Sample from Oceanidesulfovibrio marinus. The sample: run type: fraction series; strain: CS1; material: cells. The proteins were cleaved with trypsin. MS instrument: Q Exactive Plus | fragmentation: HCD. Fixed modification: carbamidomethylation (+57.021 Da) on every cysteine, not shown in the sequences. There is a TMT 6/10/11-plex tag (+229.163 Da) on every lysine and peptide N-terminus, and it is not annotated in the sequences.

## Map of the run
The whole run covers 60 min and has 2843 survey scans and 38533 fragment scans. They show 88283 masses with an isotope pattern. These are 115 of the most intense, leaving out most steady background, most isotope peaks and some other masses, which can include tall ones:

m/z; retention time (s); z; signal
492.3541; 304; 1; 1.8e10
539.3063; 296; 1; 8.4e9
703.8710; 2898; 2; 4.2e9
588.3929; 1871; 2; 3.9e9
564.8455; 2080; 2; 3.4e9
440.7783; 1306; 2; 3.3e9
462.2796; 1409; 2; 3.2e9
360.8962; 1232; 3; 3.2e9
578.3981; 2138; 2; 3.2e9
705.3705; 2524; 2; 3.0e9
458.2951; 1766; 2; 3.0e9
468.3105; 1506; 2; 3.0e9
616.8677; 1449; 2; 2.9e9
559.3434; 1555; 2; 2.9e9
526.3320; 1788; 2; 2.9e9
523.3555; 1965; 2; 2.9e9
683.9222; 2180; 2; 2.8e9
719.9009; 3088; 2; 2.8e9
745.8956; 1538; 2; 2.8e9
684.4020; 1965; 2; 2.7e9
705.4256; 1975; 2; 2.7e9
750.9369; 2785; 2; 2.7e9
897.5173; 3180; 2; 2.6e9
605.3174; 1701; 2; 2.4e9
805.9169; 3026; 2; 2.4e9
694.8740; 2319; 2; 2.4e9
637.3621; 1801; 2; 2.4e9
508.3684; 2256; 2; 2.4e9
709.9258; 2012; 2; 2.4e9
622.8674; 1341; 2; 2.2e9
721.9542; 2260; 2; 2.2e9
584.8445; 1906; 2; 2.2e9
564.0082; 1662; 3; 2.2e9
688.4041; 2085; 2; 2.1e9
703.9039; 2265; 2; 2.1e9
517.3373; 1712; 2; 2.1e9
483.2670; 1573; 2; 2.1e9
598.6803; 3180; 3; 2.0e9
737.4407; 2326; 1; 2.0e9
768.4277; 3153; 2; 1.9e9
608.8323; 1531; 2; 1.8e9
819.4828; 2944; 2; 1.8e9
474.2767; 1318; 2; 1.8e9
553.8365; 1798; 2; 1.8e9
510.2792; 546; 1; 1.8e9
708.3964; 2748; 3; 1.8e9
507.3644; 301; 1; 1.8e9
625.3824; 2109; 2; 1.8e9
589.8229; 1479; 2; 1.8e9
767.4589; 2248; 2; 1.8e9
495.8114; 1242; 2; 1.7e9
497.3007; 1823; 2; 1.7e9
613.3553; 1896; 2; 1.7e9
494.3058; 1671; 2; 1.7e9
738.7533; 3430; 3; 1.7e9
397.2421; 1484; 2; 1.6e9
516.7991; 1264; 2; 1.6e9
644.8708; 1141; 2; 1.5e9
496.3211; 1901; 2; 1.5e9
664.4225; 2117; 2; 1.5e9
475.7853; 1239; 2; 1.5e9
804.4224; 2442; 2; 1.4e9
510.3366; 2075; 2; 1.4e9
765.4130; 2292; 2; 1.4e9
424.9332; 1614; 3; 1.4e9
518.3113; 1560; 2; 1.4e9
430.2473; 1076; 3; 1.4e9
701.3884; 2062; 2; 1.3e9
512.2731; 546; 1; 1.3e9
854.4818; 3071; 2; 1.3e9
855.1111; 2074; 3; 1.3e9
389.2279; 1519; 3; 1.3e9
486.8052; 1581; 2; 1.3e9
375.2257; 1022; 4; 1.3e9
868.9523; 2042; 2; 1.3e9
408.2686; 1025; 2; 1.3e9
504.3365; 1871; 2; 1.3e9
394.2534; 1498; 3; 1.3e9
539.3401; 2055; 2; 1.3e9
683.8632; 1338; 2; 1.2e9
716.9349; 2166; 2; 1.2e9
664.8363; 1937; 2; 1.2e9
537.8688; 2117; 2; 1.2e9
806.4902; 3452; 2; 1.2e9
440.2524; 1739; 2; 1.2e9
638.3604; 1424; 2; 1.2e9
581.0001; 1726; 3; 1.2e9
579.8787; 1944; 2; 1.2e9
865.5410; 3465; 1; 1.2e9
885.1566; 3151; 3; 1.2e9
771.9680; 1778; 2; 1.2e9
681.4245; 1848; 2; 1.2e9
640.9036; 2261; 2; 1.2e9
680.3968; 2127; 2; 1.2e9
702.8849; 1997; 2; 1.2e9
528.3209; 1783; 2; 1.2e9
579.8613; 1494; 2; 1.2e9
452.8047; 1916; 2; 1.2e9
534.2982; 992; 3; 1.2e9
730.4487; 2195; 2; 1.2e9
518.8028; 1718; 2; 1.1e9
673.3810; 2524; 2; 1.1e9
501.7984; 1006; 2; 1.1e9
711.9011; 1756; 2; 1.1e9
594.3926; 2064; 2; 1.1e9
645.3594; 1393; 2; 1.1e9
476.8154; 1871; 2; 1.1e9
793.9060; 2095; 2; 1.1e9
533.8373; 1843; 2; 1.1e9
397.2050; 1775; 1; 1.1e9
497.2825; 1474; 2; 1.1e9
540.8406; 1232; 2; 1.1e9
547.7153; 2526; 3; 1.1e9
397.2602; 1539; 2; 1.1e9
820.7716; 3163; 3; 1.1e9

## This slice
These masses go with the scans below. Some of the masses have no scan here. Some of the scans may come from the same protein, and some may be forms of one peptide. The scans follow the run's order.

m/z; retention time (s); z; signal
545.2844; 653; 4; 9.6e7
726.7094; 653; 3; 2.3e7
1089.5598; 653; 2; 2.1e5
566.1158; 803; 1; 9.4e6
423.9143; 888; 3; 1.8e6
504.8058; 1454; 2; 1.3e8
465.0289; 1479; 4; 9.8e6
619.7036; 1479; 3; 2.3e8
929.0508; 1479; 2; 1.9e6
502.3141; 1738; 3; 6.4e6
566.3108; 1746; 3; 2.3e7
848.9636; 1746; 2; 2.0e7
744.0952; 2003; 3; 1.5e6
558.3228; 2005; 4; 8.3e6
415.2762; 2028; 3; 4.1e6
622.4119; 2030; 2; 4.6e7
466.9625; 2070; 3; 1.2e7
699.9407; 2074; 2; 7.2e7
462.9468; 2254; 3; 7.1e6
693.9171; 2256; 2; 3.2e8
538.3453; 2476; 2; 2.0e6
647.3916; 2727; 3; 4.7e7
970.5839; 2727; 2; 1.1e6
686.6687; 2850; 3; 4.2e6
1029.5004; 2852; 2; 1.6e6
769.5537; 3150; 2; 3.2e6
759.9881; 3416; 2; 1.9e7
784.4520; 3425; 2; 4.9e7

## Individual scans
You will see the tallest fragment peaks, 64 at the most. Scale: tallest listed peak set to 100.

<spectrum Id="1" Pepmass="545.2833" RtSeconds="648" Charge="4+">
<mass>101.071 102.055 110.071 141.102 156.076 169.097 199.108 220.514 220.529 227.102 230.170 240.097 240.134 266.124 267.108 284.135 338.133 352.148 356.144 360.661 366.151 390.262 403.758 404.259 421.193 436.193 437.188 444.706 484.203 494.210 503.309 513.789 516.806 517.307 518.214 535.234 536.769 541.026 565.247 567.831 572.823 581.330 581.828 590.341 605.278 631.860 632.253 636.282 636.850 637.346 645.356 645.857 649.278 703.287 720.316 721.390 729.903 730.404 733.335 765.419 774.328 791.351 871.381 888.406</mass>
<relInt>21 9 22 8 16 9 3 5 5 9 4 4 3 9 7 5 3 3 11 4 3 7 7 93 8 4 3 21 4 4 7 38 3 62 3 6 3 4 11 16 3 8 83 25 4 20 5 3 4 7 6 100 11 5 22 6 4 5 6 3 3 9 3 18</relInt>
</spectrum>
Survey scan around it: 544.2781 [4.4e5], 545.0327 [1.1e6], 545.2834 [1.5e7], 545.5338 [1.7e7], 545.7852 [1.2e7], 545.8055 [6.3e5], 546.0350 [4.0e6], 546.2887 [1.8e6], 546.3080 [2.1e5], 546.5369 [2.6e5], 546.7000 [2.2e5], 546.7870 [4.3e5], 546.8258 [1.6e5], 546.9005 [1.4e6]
Putative peptide: GYKPEEQPAANNHQH (almost certain, 99%)
Protein: Lon protease (lon, A0ABX6NC79)
Ion assignments: 101.071 = Imm-Q | 102.055 = Imm-E | 110.071 = Imm-H | 141.102 = internal PA-CO | 156.076 = y1 | 169.097 = internal PA | 199.108 = internal PE-CO | 227.102 = internal PE | 230.170 = tag ion | 240.134 = internal PAA | 266.124 = y2-H2O | 267.108 = y2-NH3 | 284.135 = y2 | 338.133 = internal PEE-H2O | 352.148 = y6-NH3++ | 356.144 = internal PEE | 360.661 = y6++ | 366.151 = internal NNH | 404.259 = b3++ | 421.193 = y3 | 436.193 = y8-NH3++ | 437.188 = internal ANNH | 444.706 = y8++ | 484.203 = internal PEEQ | 494.210 = internal NNHQ | 517.307 = b5++ | 518.214 = y4-NH3 | 535.234 = y4 | 541.026 = precursor-NH3++++ | 572.823 = b6-H2O++ | 581.828 = b6++ | 605.278 = internal PAANNH | 632.253 = y5-NH3 | 636.850 = b7-H2O++ | 637.346 = b7-NH3++ | 645.857 = b7++ | 649.278 = y5 | 703.287 = y6-NH3 | 720.316 = y6 | 721.390 = b9-NH3++ | 729.903 = b9++ | 730.404 = b9++ isotope | 765.419 = b10++ | 774.328 = y7-NH3 | 791.351 = y7 | 871.381 = y8-NH3 | 888.406 = y8

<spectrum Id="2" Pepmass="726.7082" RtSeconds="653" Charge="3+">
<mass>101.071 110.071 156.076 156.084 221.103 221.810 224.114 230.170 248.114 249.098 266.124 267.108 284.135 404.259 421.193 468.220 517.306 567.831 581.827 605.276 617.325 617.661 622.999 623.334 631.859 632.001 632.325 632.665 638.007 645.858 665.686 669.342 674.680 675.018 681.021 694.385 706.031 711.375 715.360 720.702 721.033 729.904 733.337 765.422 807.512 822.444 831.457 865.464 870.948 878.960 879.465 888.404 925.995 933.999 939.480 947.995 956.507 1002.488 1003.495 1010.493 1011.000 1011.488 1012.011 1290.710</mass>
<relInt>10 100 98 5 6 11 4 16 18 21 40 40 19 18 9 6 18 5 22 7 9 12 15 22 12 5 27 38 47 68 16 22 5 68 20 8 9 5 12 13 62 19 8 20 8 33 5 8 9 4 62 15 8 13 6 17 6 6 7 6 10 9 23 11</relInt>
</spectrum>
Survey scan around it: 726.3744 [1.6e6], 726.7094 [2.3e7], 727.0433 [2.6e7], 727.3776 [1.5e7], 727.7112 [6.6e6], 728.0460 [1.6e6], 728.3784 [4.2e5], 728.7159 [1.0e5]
The same neutral mass as scan 1, at another charge and at about the same time. Shared peaks include that scan's b6++, b7++, b9++, b10++, y1, y2, y3 and y8.
Putative peptide: GYKPEEQPAANNHQH (almost certain, 99%)
Protein: Lon protease (lon, A0ABX6NC79)
Ion assignments: 101.071 = Imm-Q | 110.071 = Imm-H | 156.076 = y1 | 230.170 = tag ion | 266.124 = y2-H2O | 267.108 = y2-NH3 | 284.135 = y2 | 404.259 = b3++ | 421.193 = y3 | 468.220 = internal PAANN | 517.306 = b5++ | 581.827 = b6++ | 605.276 = internal PAANNH | 645.858 = b7++ | 694.385 = b8++ | 720.702 = precursor-H2O+++ | 721.033 = precursor-NH3+++ | 729.904 = b9++ | 765.422 = b10++ | 807.512 = b3 | 822.444 = b11++ | 870.948 = b12-NH3++ | 879.465 = b12++ | 888.404 = y8 | 939.480 = b13-NH3++ | 947.995 = b13++ | 1290.710 = b7

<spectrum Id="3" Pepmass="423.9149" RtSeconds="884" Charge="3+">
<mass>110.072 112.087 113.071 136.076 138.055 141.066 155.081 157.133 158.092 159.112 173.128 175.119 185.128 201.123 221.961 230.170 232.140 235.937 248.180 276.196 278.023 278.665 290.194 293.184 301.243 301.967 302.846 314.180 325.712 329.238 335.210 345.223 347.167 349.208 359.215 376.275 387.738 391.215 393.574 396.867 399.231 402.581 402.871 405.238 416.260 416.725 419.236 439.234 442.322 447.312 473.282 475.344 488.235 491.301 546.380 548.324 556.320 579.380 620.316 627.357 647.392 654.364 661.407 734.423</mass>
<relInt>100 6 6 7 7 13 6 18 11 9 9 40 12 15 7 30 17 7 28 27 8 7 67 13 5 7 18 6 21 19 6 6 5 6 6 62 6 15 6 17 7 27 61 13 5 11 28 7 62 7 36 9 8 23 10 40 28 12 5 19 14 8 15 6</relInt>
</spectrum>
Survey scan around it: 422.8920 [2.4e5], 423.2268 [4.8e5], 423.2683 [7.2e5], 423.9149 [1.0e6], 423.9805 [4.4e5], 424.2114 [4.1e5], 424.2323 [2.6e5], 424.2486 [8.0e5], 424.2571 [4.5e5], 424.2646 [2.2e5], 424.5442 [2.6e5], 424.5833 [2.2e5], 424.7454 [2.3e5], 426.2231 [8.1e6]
Putative peptide: VLHAM[Oxidation]GAAVR (almost certain, 99%)
Protein: UDP-N-acetylmuramoylalanine--D-glutamate ligase (murD, A0A6P1ZN46)
Ion assignments: 110.072 = Imm-H | 112.087 = Imm-R-NH3 | 158.092 = y1-NH3 | 175.119 = y1 | 230.170 = tag ion | 290.194 = b3++ | 301.243 = a1 | 325.712 = b4++ | 329.238 = b1 | 345.223 = y3 | 399.231 = b5++ | 402.581 = precursor-CH4SO+++ | 416.260 = y4 | 442.322 = b2 | 473.282 = y5 | 556.320 = y6-CH4SO | 579.380 = b3 | 620.316 = y6 | 627.357 = y7-CH4SO

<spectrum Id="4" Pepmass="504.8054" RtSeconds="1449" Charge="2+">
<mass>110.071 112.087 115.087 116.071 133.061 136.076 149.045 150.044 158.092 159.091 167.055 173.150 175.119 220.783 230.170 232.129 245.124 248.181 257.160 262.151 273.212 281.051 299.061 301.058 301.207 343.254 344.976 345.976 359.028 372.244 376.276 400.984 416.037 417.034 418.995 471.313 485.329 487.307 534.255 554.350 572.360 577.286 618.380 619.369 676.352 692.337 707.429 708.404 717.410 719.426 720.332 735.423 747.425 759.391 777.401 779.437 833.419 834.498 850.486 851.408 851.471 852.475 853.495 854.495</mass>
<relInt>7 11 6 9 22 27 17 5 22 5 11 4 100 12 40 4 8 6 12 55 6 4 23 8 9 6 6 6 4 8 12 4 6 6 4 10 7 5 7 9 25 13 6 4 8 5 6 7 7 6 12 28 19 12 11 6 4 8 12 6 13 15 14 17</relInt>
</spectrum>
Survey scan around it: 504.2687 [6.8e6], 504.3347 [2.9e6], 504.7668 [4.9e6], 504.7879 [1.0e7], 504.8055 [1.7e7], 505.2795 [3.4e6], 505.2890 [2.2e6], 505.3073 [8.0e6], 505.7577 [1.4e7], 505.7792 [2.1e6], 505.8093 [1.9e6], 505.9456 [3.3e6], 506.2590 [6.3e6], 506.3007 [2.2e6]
Putative peptide: AALSYVR (almost certain, 99%)
Protein: Lon protease (lon, A0ABX6NC79)
Ion assignments: 112.087 = Imm-R-NH3 | 136.076 = Imm-Y | 158.092 = y1-NH3 | 175.119 = y1 | 230.170 = tag ion | 257.160 = y2-NH3 | 273.212 = a1 | 301.207 = b1 | 372.244 = b2 | 485.329 = b3 | 554.350 = b4-H2O | 572.360 = b4 | 707.429 = a5 | 708.404 = y6 | 717.410 = b5-H2O | 735.423 = b5 | 834.498 = b6

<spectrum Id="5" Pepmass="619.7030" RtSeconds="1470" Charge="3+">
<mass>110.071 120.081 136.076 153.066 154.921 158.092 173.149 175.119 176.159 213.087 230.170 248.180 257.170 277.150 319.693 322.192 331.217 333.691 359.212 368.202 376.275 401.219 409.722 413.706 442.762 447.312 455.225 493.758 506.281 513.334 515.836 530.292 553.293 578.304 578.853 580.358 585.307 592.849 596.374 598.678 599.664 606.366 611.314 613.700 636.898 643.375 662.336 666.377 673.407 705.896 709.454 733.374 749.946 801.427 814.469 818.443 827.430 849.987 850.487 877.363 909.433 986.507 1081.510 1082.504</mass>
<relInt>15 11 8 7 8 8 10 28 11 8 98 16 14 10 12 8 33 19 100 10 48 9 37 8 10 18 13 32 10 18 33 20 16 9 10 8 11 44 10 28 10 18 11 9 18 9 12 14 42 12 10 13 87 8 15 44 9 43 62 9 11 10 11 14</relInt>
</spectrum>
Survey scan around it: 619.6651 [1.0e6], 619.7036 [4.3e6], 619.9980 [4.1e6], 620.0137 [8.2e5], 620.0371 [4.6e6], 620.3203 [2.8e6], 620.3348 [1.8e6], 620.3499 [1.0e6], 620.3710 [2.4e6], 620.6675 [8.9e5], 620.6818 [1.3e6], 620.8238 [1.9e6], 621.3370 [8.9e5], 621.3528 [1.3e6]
Putative peptide: EPEIEKPEAK (almost certain, 99%)
Protein: Lon protease (lon, A0ABX6NC79)
Ion assignments: 230.170 = tag ion | 331.217 = a1 | 359.212 = b1 | 376.275 = y1 | 447.312 = y2 | 515.836 = y5++ | 580.358 = y6++ | 585.307 = b3 | 592.849 = b6++ | 613.700 = precursor-H2O+++ | 636.898 = y7++ | 673.407 = y4 | 705.896 = b8++ | 749.946 = y9++ | 827.430 = b5

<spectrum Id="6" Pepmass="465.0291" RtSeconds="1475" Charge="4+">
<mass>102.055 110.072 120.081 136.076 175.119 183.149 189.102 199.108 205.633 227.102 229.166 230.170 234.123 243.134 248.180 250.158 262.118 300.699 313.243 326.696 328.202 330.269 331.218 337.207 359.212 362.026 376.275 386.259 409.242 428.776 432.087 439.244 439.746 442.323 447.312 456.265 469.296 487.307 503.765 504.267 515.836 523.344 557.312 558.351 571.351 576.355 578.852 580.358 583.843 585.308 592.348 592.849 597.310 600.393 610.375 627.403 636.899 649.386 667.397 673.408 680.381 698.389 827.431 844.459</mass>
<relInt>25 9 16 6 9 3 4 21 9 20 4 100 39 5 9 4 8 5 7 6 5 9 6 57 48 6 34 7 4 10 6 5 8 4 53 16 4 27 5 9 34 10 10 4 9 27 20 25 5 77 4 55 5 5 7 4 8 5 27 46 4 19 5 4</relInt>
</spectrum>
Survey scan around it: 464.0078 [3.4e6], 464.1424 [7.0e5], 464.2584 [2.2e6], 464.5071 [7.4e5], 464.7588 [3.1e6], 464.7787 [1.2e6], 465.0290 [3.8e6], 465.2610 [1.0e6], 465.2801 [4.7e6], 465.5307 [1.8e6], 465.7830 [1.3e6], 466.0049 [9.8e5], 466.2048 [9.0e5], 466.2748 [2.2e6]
Same neutral mass as scan 5, at another charge and at about the same time. The peaks in common include scan 5's b5, b6++, y1, y2, y4, y5++, y6++ and y7++.
Putative peptide: EPEIEKPEAK (almost certain, 99%)
Protein: Lon protease (lon, A0ABX6NC79)
Ion assignments: 102.055 = Imm-E | 199.108 = internal PE-CO | 227.102 = internal PE | 230.170 = tag ion | 243.134 = internal EI | 328.202 = y4-H2O++ | 331.218 = a1 | 337.207 = y4++ | 359.212 = b1 | 376.275 = y1 | 447.312 = y2 | 456.265 = b2 | 469.296 = internal EK-H2O | 487.307 = internal EK | 515.836 = y5++ | 557.312 = a3 | 571.351 = y6-H2O++ | 576.355 = y3 | 580.358 = y6++ | 583.843 = b6-H2O++ | 585.308 = b3 | 592.849 = b6++ | 600.393 = internal IEK | 636.899 = y7++ | 673.408 = y4 | 680.381 = b4-H2O | 698.389 = b4 | 827.431 = b5

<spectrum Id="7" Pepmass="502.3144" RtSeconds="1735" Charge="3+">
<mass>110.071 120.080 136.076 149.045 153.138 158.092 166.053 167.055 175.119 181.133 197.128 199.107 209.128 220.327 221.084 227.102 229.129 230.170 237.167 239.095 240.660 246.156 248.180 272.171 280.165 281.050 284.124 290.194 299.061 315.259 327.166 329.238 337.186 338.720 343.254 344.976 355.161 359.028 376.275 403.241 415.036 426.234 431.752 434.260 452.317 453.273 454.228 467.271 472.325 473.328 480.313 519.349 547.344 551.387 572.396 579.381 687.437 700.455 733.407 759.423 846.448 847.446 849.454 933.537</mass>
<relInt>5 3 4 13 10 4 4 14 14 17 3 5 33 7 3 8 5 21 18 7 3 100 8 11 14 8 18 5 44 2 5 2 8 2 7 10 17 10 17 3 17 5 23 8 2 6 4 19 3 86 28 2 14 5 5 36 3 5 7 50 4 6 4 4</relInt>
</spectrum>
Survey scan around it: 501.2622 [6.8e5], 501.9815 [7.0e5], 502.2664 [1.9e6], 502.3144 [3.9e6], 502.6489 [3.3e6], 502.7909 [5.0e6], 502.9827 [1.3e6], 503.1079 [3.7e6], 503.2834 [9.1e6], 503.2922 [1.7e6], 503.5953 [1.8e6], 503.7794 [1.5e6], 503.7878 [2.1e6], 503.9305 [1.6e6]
Putative peptide: IHVPEGAVPK (almost certain, 99%)
Protein: Lon protease (lon, A0ABX6NC79)
Ion assignments: 110.071 = Imm-H | 230.170 = tag ion | 237.167 = y2++ | 240.660 = b2++ | 284.124 = internal PEG | 290.194 = b3++ | 315.259 = a1 | 338.720 = b4++ | 343.254 = b1 | 355.161 = internal PEGA | 376.275 = y1 | 403.241 = b5++ | 431.752 = b6++ | 452.317 = a2 | 454.228 = internal PEGAV | 467.271 = b7++ | 473.328 = y2 | 480.313 = b2 | 551.387 = a3 | 572.396 = y3 | 579.381 = b3 | 700.455 = y5 | 933.537 = b7

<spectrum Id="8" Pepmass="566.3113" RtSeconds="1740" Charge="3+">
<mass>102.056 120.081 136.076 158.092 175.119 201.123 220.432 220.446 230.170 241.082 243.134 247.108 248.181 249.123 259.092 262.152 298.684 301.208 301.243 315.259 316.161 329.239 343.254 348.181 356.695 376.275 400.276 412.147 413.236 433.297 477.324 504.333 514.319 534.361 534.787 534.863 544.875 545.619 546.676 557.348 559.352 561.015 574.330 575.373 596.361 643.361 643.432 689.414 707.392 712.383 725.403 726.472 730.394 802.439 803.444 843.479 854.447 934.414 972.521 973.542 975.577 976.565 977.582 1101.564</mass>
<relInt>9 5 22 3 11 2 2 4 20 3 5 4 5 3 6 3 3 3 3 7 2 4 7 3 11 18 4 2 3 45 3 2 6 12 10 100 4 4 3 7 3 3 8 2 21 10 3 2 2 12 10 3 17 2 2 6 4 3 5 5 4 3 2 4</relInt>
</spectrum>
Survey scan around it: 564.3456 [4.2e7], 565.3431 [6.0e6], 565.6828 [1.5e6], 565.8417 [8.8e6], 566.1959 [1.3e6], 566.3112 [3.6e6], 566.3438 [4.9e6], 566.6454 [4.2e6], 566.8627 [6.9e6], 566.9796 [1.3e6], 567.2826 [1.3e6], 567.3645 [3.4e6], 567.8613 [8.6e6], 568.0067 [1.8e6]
Putative peptide: AVNESLEEYGK (almost certain, 99%)
Protein: Lon protease (lon, A0ABX6NC79)
Ion assignments: 102.056 = Imm-E | 136.076 = Imm-Y | 230.170 = tag ion | 298.684 = y3++ | 301.208 = b1 | 376.275 = y1 | 400.276 = b2 | 433.297 = y2 | 514.319 = b3 | 596.361 = y3 | 643.361 = b4 | 707.392 = y4-H2O | 712.383 = b5-H2O | 725.403 = y4 | 730.394 = b5 | 843.479 = b6 | 854.447 = y5 | 972.521 = b7 | 1101.564 = b8

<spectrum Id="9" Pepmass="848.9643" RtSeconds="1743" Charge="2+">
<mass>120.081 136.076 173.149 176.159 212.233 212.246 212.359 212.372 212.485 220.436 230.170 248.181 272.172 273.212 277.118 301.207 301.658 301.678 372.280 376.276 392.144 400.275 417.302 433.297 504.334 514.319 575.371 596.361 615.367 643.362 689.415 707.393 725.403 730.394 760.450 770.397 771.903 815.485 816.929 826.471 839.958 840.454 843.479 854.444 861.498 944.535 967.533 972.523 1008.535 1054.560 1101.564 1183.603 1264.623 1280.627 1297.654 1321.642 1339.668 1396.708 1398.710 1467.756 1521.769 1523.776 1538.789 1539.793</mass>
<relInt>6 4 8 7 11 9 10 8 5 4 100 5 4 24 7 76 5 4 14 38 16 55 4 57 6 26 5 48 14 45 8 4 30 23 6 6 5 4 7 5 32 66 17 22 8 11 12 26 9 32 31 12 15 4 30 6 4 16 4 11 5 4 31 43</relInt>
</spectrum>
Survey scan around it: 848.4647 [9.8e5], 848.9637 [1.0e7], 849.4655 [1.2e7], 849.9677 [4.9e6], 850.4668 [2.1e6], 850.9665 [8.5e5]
Same neutral mass as scan 8, at another charge and at about the same time. Recurring here: that scan's b6, b7, b8, y1, y2, y3, y4 and y5.
Putative peptide: AVNESLEEYGK (almost certain, 99%)
Protein: Lon protease (lon, A0ABX6NC79)
Ion assignments: 136.076 = Imm-Y | 230.170 = tag ion | 273.212 = a1 | 301.207 = b1 | 372.280 = a2 | 376.276 = y1 | 400.275 = b2 | 433.297 = y2 | 514.319 = b3 | 596.361 = y3 | 615.367 = a4 | 643.362 = b4 | 707.393 = y4-H2O | 725.403 = y4 | 730.394 = b5 | 815.485 = a6 | 839.958 = precursor-H2O++ | 840.454 = precursor-NH3++ | 843.479 = b6 | 854.444 = y5 | 967.533 = y6 | 972.523 = b7 | 1054.560 = y7 | 1101.564 = b8 | 1183.603 = y8 | 1264.623 = b9 | 1280.627 = y9-NH3 | 1297.654 = y9 | 1321.642 = b10 | 1396.708 = y10

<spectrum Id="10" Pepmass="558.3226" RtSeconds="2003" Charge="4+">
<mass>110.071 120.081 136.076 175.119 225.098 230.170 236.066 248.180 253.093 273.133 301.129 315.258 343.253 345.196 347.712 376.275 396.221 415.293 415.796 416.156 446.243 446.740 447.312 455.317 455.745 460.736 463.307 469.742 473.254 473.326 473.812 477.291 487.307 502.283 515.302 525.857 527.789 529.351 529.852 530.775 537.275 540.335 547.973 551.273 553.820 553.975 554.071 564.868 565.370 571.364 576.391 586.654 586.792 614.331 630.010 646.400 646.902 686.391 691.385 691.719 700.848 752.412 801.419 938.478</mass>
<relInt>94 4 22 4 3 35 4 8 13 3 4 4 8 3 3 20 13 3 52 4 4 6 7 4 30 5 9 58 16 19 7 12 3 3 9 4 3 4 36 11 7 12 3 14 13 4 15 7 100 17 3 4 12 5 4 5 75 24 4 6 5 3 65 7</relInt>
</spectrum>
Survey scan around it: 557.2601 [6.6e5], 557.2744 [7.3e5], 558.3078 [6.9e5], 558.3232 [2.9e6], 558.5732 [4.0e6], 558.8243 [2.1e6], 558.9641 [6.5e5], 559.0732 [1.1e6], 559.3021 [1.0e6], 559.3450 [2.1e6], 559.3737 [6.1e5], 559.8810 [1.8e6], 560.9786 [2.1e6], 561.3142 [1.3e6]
Putative peptide: ILDDDHYALDKPK (almost certain, 99%)
Protein: Lon protease (lon, A0ABX6NC79)
Ion assignments: 110.071 = Imm-H | 136.076 = Imm-Y | 225.098 = internal DH-CO | 230.170 = tag ion | 253.093 = internal DH | 273.133 = internal HY-CO | 301.129 = internal HY | 315.258 = a1 | 343.253 = b1 | 376.275 = y1 | 415.796 = y3++ | 416.156 = internal DHY | 455.317 = y2-H2O | 460.736 = b6-H2O++ | 469.742 = b6++ | 473.326 = y2 | 477.291 = y8+++ | 529.852 = y5++ | 551.273 = b7++ | 553.820 = precursor-H2O++++ | 553.975 = y10+++ | 554.071 = precursor-NH3++++ | 565.370 = y6++ | 571.364 = b3 | 586.654 = b11+++ | 586.792 = b8++ | 630.010 = y12+++ | 646.902 = y7++ | 686.391 = b4 | 700.848 = b10++ | 801.419 = b5 | 938.478 = b6

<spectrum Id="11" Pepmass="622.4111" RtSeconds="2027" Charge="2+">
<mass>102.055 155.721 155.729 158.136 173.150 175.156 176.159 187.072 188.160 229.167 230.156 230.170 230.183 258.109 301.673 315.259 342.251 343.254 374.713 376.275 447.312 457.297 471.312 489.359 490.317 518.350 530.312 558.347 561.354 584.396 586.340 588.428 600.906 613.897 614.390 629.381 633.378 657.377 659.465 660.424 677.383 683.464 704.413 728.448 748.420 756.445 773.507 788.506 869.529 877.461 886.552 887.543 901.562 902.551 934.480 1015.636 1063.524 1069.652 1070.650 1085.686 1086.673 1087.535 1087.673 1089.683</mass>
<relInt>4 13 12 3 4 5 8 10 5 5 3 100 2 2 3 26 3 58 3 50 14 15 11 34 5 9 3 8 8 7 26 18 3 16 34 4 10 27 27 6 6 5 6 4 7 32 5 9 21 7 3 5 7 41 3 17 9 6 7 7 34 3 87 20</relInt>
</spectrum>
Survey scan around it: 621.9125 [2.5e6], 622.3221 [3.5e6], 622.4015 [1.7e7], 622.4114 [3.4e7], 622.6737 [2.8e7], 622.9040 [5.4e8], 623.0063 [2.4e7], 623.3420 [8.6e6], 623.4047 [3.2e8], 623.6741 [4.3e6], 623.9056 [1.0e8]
Putative peptide: LQIVANK (almost certain, 99%)
Protein: UDP-N-acetylmuramoylalanine--D-glutamate ligase (murD, A0A6P1ZN46)
Ion assignments: 230.170 = tag ion | 315.259 = a1 | 343.254 = b1 | 376.275 = y1 | 471.312 = b2 | 490.317 = y2 | 561.354 = y3 | 584.396 = b3 | 613.897 = precursor-NH3++ | 660.424 = y4 | 683.464 = b4 | 773.507 = y5 | 901.562 = y6
Likely also present: NVSFAEGEVADAAK [z=3] - 447.312 = y2 | 518.350 = y3 | 530.312 = b3 | 633.378 = y4 | 677.383 = b4 | 704.413 = y5 | 748.420 = b5 | 877.461 = b6 | 934.480 = b7 | 1063.524 = b8

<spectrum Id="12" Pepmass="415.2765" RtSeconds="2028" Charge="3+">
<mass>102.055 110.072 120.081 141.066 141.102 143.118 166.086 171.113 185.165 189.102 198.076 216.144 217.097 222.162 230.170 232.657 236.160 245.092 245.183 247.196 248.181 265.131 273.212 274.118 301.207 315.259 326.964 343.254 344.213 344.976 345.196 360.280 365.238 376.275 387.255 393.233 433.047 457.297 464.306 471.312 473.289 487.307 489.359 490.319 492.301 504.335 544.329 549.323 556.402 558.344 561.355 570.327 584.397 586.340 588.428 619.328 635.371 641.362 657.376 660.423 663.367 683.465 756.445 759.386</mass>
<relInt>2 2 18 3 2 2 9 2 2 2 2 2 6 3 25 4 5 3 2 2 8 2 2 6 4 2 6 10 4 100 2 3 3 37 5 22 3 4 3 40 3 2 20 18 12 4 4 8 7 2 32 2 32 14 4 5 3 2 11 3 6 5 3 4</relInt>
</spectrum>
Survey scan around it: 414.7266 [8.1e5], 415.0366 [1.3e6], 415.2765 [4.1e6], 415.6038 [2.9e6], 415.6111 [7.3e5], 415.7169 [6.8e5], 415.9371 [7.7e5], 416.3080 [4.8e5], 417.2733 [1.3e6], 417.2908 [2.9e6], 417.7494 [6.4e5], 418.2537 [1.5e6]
The same neutral mass as scan 11, in a different charge state and at about the same time. Recurring here: scan 11's b1, b2, b3, b4, y1, y2, y3 and y4.
Putative peptide: LQIVANK (almost certain, 99%)
Protein: UDP-N-acetylmuramoylalanine--D-glutamate ligase (murD, A0A6P1ZN46)
Ion assignments: 230.170 = tag ion | 315.259 = a1 | 343.254 = b1 | 376.275 = y1 | 387.255 = y5++ | 471.312 = b2 | 473.289 = y2-NH3 | 490.319 = y2 | 544.329 = y3-NH3 | 556.402 = a3 | 561.355 = y3 | 584.397 = b3 | 660.423 = y4 | 683.465 = b4

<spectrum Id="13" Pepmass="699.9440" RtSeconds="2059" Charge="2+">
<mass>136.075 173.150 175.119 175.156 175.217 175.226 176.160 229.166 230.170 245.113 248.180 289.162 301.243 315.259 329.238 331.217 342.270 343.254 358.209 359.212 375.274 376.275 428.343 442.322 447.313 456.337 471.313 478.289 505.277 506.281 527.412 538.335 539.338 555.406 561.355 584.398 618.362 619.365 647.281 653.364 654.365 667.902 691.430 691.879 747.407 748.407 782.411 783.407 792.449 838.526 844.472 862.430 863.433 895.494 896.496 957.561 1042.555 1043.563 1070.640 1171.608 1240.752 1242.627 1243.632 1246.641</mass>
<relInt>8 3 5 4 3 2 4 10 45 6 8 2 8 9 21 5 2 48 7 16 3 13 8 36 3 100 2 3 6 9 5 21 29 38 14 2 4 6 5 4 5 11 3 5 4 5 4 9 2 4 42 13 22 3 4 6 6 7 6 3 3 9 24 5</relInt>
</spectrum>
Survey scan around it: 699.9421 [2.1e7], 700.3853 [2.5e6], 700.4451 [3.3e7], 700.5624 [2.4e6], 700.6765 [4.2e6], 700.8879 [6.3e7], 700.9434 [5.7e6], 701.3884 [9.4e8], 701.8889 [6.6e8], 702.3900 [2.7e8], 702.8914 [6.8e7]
Putative peptide: VLIPADNAK (almost certain, 99%)
Protein: Lon protease (lon, A0ABX6NC79)
Ion assignments: 230.170 = tag ion | 301.243 = a1 | 329.238 = b1 | 376.275 = y1 | 442.322 = b2 | 447.313 = y2 | 527.412 = a3 | 555.406 = b3 | 561.355 = y3 | 691.430 = precursor-NH3++ | 838.526 = b6 | 844.472 = y6 | 957.561 = y7 | 1070.640 = y8

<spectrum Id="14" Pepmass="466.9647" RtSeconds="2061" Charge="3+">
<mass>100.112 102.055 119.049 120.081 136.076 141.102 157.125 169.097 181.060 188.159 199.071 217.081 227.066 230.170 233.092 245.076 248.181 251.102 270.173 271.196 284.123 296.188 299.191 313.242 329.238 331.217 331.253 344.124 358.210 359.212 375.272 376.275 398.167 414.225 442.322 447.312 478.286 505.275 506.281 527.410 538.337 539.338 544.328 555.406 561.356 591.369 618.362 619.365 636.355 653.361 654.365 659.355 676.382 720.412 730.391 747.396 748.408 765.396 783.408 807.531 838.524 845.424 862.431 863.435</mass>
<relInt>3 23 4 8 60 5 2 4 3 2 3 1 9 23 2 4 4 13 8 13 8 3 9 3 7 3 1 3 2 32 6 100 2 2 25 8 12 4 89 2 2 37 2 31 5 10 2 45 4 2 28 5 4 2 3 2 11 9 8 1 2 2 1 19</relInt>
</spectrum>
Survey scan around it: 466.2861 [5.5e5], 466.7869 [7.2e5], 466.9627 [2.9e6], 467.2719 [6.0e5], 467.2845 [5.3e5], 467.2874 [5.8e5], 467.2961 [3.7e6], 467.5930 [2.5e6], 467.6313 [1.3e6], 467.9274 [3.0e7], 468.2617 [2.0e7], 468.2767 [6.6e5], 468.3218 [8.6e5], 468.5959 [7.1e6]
The same neutral mass as scan 13, in a different charge state and at about the same time. Recurring here: scan 13's b1, b2, b3, b6, y1, y2 and y3.
Putative peptide: VLIPADNAK (almost certain, 99%)
Protein: Lon protease (lon, A0ABX6NC79)
Ion assignments: 230.170 = tag ion | 284.123 = internal PAD | 329.238 = b1 | 376.275 = y1 | 398.167 = internal PADN | 414.225 = y6-NH3++ | 442.322 = b2 | 447.312 = y2 | 527.410 = a3 | 544.328 = y3-NH3 | 555.406 = b3 | 561.356 = y3 | 659.355 = y4-NH3 | 676.382 = y4 | 730.391 = y5-NH3 | 838.524 = b6

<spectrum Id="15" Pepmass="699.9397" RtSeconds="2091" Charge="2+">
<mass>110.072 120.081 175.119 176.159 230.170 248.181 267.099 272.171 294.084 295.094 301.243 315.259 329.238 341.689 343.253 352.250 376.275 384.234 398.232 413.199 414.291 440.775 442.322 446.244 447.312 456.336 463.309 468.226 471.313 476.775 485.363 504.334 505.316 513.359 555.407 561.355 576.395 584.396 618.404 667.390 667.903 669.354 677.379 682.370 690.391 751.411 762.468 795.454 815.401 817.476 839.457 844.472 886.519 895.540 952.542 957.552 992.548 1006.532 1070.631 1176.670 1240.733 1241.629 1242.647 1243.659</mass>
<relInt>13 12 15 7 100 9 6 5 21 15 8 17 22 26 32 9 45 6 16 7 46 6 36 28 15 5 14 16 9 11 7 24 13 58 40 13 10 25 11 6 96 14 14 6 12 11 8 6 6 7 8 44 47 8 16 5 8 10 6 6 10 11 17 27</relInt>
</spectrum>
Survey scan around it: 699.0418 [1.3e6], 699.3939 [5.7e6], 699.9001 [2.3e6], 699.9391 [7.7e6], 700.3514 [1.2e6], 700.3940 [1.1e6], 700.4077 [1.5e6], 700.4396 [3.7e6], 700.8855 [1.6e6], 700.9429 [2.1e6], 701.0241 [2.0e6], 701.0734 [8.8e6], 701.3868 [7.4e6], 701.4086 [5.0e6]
Same neutral mass as scan 14, in a different charge state and at about the same time. Recurring here: that scan's b1, b2, b3, y1, y2 and y3.
Putative peptide: VLIPADNAK (almost certain, 99%)
Protein: Lon protease (lon, A0ABX6NC79)
Ion assignments: 230.170 = tag ion | 301.243 = a1 | 329.238 = b1 | 376.275 = y1 | 442.322 = b2 | 447.312 = y2 | 555.407 = b3 | 561.355 = y3 | 844.472 = y6 | 957.552 = y7 | 1070.631 = y8

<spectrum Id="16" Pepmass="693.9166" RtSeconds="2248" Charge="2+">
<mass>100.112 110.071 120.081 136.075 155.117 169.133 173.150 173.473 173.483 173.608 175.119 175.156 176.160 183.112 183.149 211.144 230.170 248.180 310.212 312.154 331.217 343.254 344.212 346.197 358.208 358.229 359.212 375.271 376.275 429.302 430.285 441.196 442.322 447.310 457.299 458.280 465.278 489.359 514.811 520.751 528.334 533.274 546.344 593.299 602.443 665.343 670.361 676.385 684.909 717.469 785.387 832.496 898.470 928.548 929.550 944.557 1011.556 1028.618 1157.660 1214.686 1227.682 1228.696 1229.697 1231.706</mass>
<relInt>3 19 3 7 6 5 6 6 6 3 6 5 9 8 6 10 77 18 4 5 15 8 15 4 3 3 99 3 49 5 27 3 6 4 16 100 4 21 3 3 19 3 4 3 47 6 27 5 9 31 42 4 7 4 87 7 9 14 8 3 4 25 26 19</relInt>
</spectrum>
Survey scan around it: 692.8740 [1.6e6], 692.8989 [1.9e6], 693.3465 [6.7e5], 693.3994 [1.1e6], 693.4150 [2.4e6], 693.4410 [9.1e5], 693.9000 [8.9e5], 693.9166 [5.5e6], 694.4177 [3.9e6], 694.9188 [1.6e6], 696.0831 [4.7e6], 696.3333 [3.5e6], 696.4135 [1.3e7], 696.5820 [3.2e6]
Putative peptide: EVPDDILK (almost certain, 99%)
Protein: Lon protease (lon, A0ABX6NC79)
Ion assignments: 230.170 = tag ion | 312.154 = internal VPD | 331.217 = a1 | 359.212 = b1 | 376.275 = y1 | 430.285 = a2 | 441.196 = internal PDDI | 458.280 = b2 | 465.278 = y6++ | 489.359 = y2 | 514.811 = y7++ | 602.443 = y3 | 670.361 = b4 | 684.909 = precursor-H2O++ | 717.469 = y4 | 785.387 = b5 | 832.496 = y5 | 898.470 = b6 | 929.550 = y6 | 1011.556 = b7 | 1028.618 = y7

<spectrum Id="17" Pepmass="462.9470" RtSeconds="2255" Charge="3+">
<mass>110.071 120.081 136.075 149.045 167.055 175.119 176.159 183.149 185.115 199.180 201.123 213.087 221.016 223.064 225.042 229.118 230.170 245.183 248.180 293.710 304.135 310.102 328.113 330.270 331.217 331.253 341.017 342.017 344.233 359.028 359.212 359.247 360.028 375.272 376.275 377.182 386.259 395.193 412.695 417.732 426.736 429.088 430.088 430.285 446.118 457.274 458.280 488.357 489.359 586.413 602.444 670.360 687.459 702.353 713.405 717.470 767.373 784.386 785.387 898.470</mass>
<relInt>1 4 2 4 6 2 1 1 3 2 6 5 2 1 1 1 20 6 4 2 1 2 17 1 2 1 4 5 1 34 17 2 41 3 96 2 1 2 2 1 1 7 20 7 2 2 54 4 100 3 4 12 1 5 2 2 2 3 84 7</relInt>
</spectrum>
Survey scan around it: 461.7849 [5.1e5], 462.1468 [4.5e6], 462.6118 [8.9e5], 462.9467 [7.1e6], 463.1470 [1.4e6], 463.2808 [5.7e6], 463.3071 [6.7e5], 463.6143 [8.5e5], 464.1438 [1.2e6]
Same neutral mass as scan 16, at another charge and at about the same time. Shared peaks include that scan's b2, b4, b5, b6, y1, y2, y3 and y4.
Putative peptide: EVPDDILK (almost certain, 99%)
Protein: Lon protease (lon, A0ABX6NC79)
Ion assignments: 201.123 = internal DI-CO | 213.087 = internal PD | 229.118 = internal DI | 230.170 = tag ion | 245.183 = y2++ | 328.113 = internal PDD | 331.217 = a1 | 359.212 = b1 | 359.247 = y1-NH3 | 376.275 = y1 | 430.285 = a2 | 457.274 = precursor-NH3+++ | 458.280 = b2 | 489.359 = y2 | 602.444 = y3 | 670.360 = b4 | 717.470 = y4 | 767.373 = b5-H2O | 785.387 = b5 | 898.470 = b6

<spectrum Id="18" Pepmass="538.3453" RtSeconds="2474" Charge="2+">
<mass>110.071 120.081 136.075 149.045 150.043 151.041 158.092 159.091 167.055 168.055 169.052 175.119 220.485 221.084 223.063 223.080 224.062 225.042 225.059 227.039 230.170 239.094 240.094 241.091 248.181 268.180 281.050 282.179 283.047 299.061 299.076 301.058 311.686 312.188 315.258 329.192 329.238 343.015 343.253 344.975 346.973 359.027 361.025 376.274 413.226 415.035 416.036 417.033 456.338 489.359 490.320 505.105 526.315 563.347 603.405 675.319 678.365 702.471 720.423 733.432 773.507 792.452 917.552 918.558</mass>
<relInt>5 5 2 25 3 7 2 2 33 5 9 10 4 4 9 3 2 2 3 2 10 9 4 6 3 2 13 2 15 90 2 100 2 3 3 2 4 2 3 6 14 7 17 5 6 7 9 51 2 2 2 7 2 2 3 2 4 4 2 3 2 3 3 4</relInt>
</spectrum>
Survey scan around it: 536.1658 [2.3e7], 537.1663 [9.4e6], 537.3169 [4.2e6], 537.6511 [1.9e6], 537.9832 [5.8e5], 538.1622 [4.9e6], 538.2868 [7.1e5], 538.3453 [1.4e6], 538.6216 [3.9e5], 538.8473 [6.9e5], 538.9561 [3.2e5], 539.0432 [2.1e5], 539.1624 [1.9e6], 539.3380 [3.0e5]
Putative peptide: IFLVAQR (highly likely, 90%)
Protein: Lon protease (lon, A0ABX6NC79)
Ion assignments: 120.081 = Imm-F | 158.092 = y1-NH3 | 175.119 = y1 | 230.170 = tag ion | 315.258 = a1 | 343.253 = b1 | 490.320 = b2 | 603.405 = b3 | 702.471 = b4 | 733.432 = y6 | 773.507 = b5

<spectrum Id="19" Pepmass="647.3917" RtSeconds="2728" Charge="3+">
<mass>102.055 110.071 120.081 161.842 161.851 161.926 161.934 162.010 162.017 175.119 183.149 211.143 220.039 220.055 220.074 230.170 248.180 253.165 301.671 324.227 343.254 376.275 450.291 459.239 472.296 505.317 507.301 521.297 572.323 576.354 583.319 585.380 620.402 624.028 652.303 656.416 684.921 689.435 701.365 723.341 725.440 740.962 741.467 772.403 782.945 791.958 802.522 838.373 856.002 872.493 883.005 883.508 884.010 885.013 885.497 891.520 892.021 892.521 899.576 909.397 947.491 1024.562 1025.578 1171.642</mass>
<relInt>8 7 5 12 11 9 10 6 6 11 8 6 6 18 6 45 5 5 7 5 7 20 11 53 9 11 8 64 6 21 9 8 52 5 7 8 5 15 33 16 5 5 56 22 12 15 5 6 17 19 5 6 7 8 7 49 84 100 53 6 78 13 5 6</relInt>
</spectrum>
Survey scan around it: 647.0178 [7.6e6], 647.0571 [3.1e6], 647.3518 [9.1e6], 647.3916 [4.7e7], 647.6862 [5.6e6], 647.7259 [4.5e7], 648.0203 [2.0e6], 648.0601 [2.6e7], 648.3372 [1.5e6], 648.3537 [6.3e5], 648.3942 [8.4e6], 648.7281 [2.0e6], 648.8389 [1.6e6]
Putative peptide: GGDLEALRPLLAEK (almost certain, 99%)
Protein: UDP-N-acetylmuramoylalanine--D-glutamate ligase (murD, A0A6P1ZN46)
Ion assignments: 102.055 = Imm-E | 183.149 = internal PL-CO | 211.143 = internal PL | 230.170 = tag ion | 253.165 = y2++ | 324.227 = internal PLL | 376.275 = y1 | 450.291 = y6++ | 459.239 = b3 | 505.317 = y2 | 521.297 = b8++ | 572.323 = b4 | 576.354 = y3 | 620.402 = y9++ | 684.921 = y10++ | 689.435 = y4 | 701.365 = b5 | 741.467 = y11++ | 772.403 = b6 | 782.945 = b13++ | 802.522 = y5 | 899.576 = y6 | 1024.562 = b8-NH3

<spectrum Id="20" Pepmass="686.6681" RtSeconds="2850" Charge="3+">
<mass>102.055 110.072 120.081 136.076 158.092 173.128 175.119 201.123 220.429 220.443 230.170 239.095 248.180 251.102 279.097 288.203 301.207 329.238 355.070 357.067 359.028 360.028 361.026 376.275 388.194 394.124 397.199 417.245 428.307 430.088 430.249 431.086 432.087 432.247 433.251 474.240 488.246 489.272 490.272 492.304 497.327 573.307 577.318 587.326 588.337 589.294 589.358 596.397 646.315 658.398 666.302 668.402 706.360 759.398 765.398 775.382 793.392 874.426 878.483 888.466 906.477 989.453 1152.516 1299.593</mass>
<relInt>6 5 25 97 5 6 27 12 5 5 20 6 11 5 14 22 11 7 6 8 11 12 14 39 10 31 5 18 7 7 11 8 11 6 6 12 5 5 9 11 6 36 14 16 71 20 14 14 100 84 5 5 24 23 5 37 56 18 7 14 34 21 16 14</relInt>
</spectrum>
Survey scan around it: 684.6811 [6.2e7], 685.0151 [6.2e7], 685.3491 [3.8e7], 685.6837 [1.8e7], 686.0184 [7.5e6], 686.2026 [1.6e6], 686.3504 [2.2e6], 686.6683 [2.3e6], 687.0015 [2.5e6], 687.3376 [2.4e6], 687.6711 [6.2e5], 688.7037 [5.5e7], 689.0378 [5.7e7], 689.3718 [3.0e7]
Putative peptide: AEFESIYDDIGGDELR (almost certain, 99%)
Protein: Lon protease (lon, A0ABX6NC79)
Ion assignments: 102.055 = Imm-E | 120.081 = Imm-F | 136.076 = Imm-Y | 158.092 = y1-NH3 | 173.128 = internal SI-CO | 175.119 = y1 | 201.123 = internal SI | 230.170 = tag ion | 251.102 = internal YD-CO | 279.097 = internal YD | 288.203 = y2 | 301.207 = b1 | 394.124 = internal YDD | 417.245 = y3 | 430.249 = b2 | 577.318 = b3 | 589.294 = y5 | 646.315 = y6 | 706.360 = b4 | 759.398 = y7 | 765.398 = a5 | 775.382 = b5-H2O | 793.392 = b5 | 874.426 = y8 | 878.483 = a6 | 888.466 = b6-H2O | 906.477 = b6 | 989.453 = y9 | 1152.516 = y10 | 1299.593 = b9

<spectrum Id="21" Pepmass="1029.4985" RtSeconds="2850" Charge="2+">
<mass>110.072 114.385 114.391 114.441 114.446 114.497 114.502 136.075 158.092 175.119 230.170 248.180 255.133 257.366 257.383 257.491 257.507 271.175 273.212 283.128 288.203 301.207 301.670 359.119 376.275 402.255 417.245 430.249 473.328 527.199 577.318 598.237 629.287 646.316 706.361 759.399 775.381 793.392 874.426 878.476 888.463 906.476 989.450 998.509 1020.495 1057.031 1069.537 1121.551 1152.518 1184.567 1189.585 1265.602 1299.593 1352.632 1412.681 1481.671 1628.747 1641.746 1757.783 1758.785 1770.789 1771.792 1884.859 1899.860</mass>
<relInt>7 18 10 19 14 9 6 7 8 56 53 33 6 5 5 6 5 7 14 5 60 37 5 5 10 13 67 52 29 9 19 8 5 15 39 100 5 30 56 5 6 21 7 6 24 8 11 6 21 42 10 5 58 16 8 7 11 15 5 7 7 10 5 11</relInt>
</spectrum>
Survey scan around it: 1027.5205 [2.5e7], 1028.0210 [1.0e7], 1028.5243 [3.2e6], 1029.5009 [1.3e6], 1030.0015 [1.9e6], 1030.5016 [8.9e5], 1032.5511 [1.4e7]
The same neutral mass as scan 20, in a different charge state and at about the same time. Shared peaks include that scan's y1, y2, y3, y6, y7, y8, y9 and y10.
Putative peptide: AEFESIYDDIGGDELR (almost certain, 99%)
Protein: Lon protease (lon, A0ABX6NC79)
Ion assignments: 136.075 = Imm-Y | 158.092 = y1-NH3 | 175.119 = y1 | 230.170 = tag ion | 271.175 = y2-NH3 | 273.212 = a1 | 288.203 = y2 | 301.207 = b1 | 359.119 = internal GGDE | 402.255 = a2 | 417.245 = y3 | 430.249 = b2 | 577.318 = b3 | 629.287 = y6-NH3 | 646.316 = y6 | 706.361 = b4 | 759.399 = y7 | 775.381 = b5-H2O | 793.392 = b5 | 874.426 = y8 | 878.476 = a6 | 888.463 = b6-H2O | 906.476 = b6 | 989.450 = y9 | 1020.495 = precursor-H2O++ | 1069.537 = b7 | 1152.518 = y10 | 1184.567 = b8 | 1265.602 = y11 | 1299.593 = b9 | 1352.632 = y12 | 1412.681 = b10 | 1481.671 = y13 | 1628.747 = y14 | 1641.746 = b13 | 1757.783 = y15 | 1758.785 = y15 isotope | 1770.789 = b14 | 1771.792 = b14 isotope

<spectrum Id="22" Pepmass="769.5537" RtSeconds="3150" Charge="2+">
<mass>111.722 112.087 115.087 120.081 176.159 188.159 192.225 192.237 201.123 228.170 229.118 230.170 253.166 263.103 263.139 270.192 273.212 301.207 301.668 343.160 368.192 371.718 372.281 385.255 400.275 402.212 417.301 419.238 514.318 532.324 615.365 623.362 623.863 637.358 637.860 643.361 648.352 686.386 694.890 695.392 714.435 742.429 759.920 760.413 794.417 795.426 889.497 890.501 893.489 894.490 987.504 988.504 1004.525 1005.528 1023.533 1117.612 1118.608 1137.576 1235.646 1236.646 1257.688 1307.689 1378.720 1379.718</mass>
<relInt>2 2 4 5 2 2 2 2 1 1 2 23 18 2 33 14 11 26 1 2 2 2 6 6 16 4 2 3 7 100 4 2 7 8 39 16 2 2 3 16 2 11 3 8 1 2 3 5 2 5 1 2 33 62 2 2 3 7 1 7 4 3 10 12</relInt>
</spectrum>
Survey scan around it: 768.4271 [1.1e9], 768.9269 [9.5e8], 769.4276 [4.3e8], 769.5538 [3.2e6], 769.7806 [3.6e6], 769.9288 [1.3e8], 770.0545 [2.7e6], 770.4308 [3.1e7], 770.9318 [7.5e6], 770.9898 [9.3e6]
Putative peptide: not identified

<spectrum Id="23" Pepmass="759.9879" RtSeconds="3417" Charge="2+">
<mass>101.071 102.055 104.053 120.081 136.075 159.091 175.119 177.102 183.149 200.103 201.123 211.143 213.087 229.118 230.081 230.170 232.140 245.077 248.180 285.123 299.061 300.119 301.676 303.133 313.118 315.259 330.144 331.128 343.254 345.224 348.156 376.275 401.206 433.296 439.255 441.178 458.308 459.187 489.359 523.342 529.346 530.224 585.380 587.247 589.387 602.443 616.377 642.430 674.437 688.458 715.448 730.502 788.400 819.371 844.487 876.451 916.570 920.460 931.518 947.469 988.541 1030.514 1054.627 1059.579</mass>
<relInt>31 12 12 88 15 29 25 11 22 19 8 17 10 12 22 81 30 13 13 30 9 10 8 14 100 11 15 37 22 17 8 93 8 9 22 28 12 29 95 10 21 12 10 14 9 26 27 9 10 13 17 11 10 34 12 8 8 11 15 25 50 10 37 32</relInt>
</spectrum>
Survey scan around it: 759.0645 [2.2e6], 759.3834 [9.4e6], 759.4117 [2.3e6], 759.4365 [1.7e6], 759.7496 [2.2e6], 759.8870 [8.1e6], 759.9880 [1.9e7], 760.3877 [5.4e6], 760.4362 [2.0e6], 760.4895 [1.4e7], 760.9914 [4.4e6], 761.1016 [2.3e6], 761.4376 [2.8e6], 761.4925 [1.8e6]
Putative peptide: ILEFLAVQK (almost certain, 98%)
Protein: Lon protease (lon, A0ABX6NC79)
Ion assignments: 101.071 = Imm-Q | 102.055 = Imm-E | 120.081 = Imm-F | 230.170 = tag ion | 315.259 = a1 | 343.254 = b1 | 376.275 = y1 | 585.380 = b3 | 674.437 = y4 | 916.570 = b6

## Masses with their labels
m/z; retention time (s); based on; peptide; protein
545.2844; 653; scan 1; GYKPEEQPAANNHQH; lon
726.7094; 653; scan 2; GYKPEEQPAANNHQH; lon
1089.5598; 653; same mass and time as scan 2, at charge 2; GYKPEEQPAANNHQH; lon
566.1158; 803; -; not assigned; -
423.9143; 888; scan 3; VLHAM[Oxidation]GAAVR; murD
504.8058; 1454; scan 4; AALSYVR; lon
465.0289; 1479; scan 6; EPEIEKPEAK; lon
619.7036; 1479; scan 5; EPEIEKPEAK; lon
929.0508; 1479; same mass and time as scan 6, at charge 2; EPEIEKPEAK; lon
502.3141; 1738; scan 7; IHVPEGAVPK; lon
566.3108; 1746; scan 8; AVNESLEEYGK; lon
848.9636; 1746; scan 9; AVNESLEEYGK; lon
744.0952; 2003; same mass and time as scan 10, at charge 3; ILDDDHYALDKPK; lon
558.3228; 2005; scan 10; ILDDDHYALDKPK; lon
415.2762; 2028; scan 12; LQIVANK; murD
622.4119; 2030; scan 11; LQIVANK; murD
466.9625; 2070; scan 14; VLIPADNAK; lon
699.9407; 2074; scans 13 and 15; VLIPADNAK; lon
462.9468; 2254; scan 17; EVPDDILK; lon
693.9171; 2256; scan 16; EVPDDILK; lon
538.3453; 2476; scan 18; IFLVAQR; lon
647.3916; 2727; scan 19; GGDLEALRPLLAEK; murD
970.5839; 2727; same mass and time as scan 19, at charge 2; GGDLEALRPLLAEK; murD
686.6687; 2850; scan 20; AEFESIYDDIGGDELR; lon
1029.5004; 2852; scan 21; AEFESIYDDIGGDELR; lon
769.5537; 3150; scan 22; not assigned; -
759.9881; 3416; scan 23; ILEFLAVQK; lon
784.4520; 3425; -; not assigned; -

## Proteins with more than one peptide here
- Scans 1, 2, 4, 5, 6, 7, 8, 9, 10, 13, 14, 15, 16, 17, 18, 20, 21 and 23: 11 peptides of Lon protease (lon, A0ABX6NC79). These scans cover residues 2-17, 58-74, 145-155, 331-343, 346-354, 654-660, 680-689, 748-756, 760-767 and 808-822 of its 822 residues.
- Scans 3, 11, 12 and 19: 3 peptides of UDP-N-acetylmuramoylalanine--D-glutamate ligase (murD, A0A6P1ZN46). These scans cover residues 31-40, 296-302 and 340-353 of its 429 residues.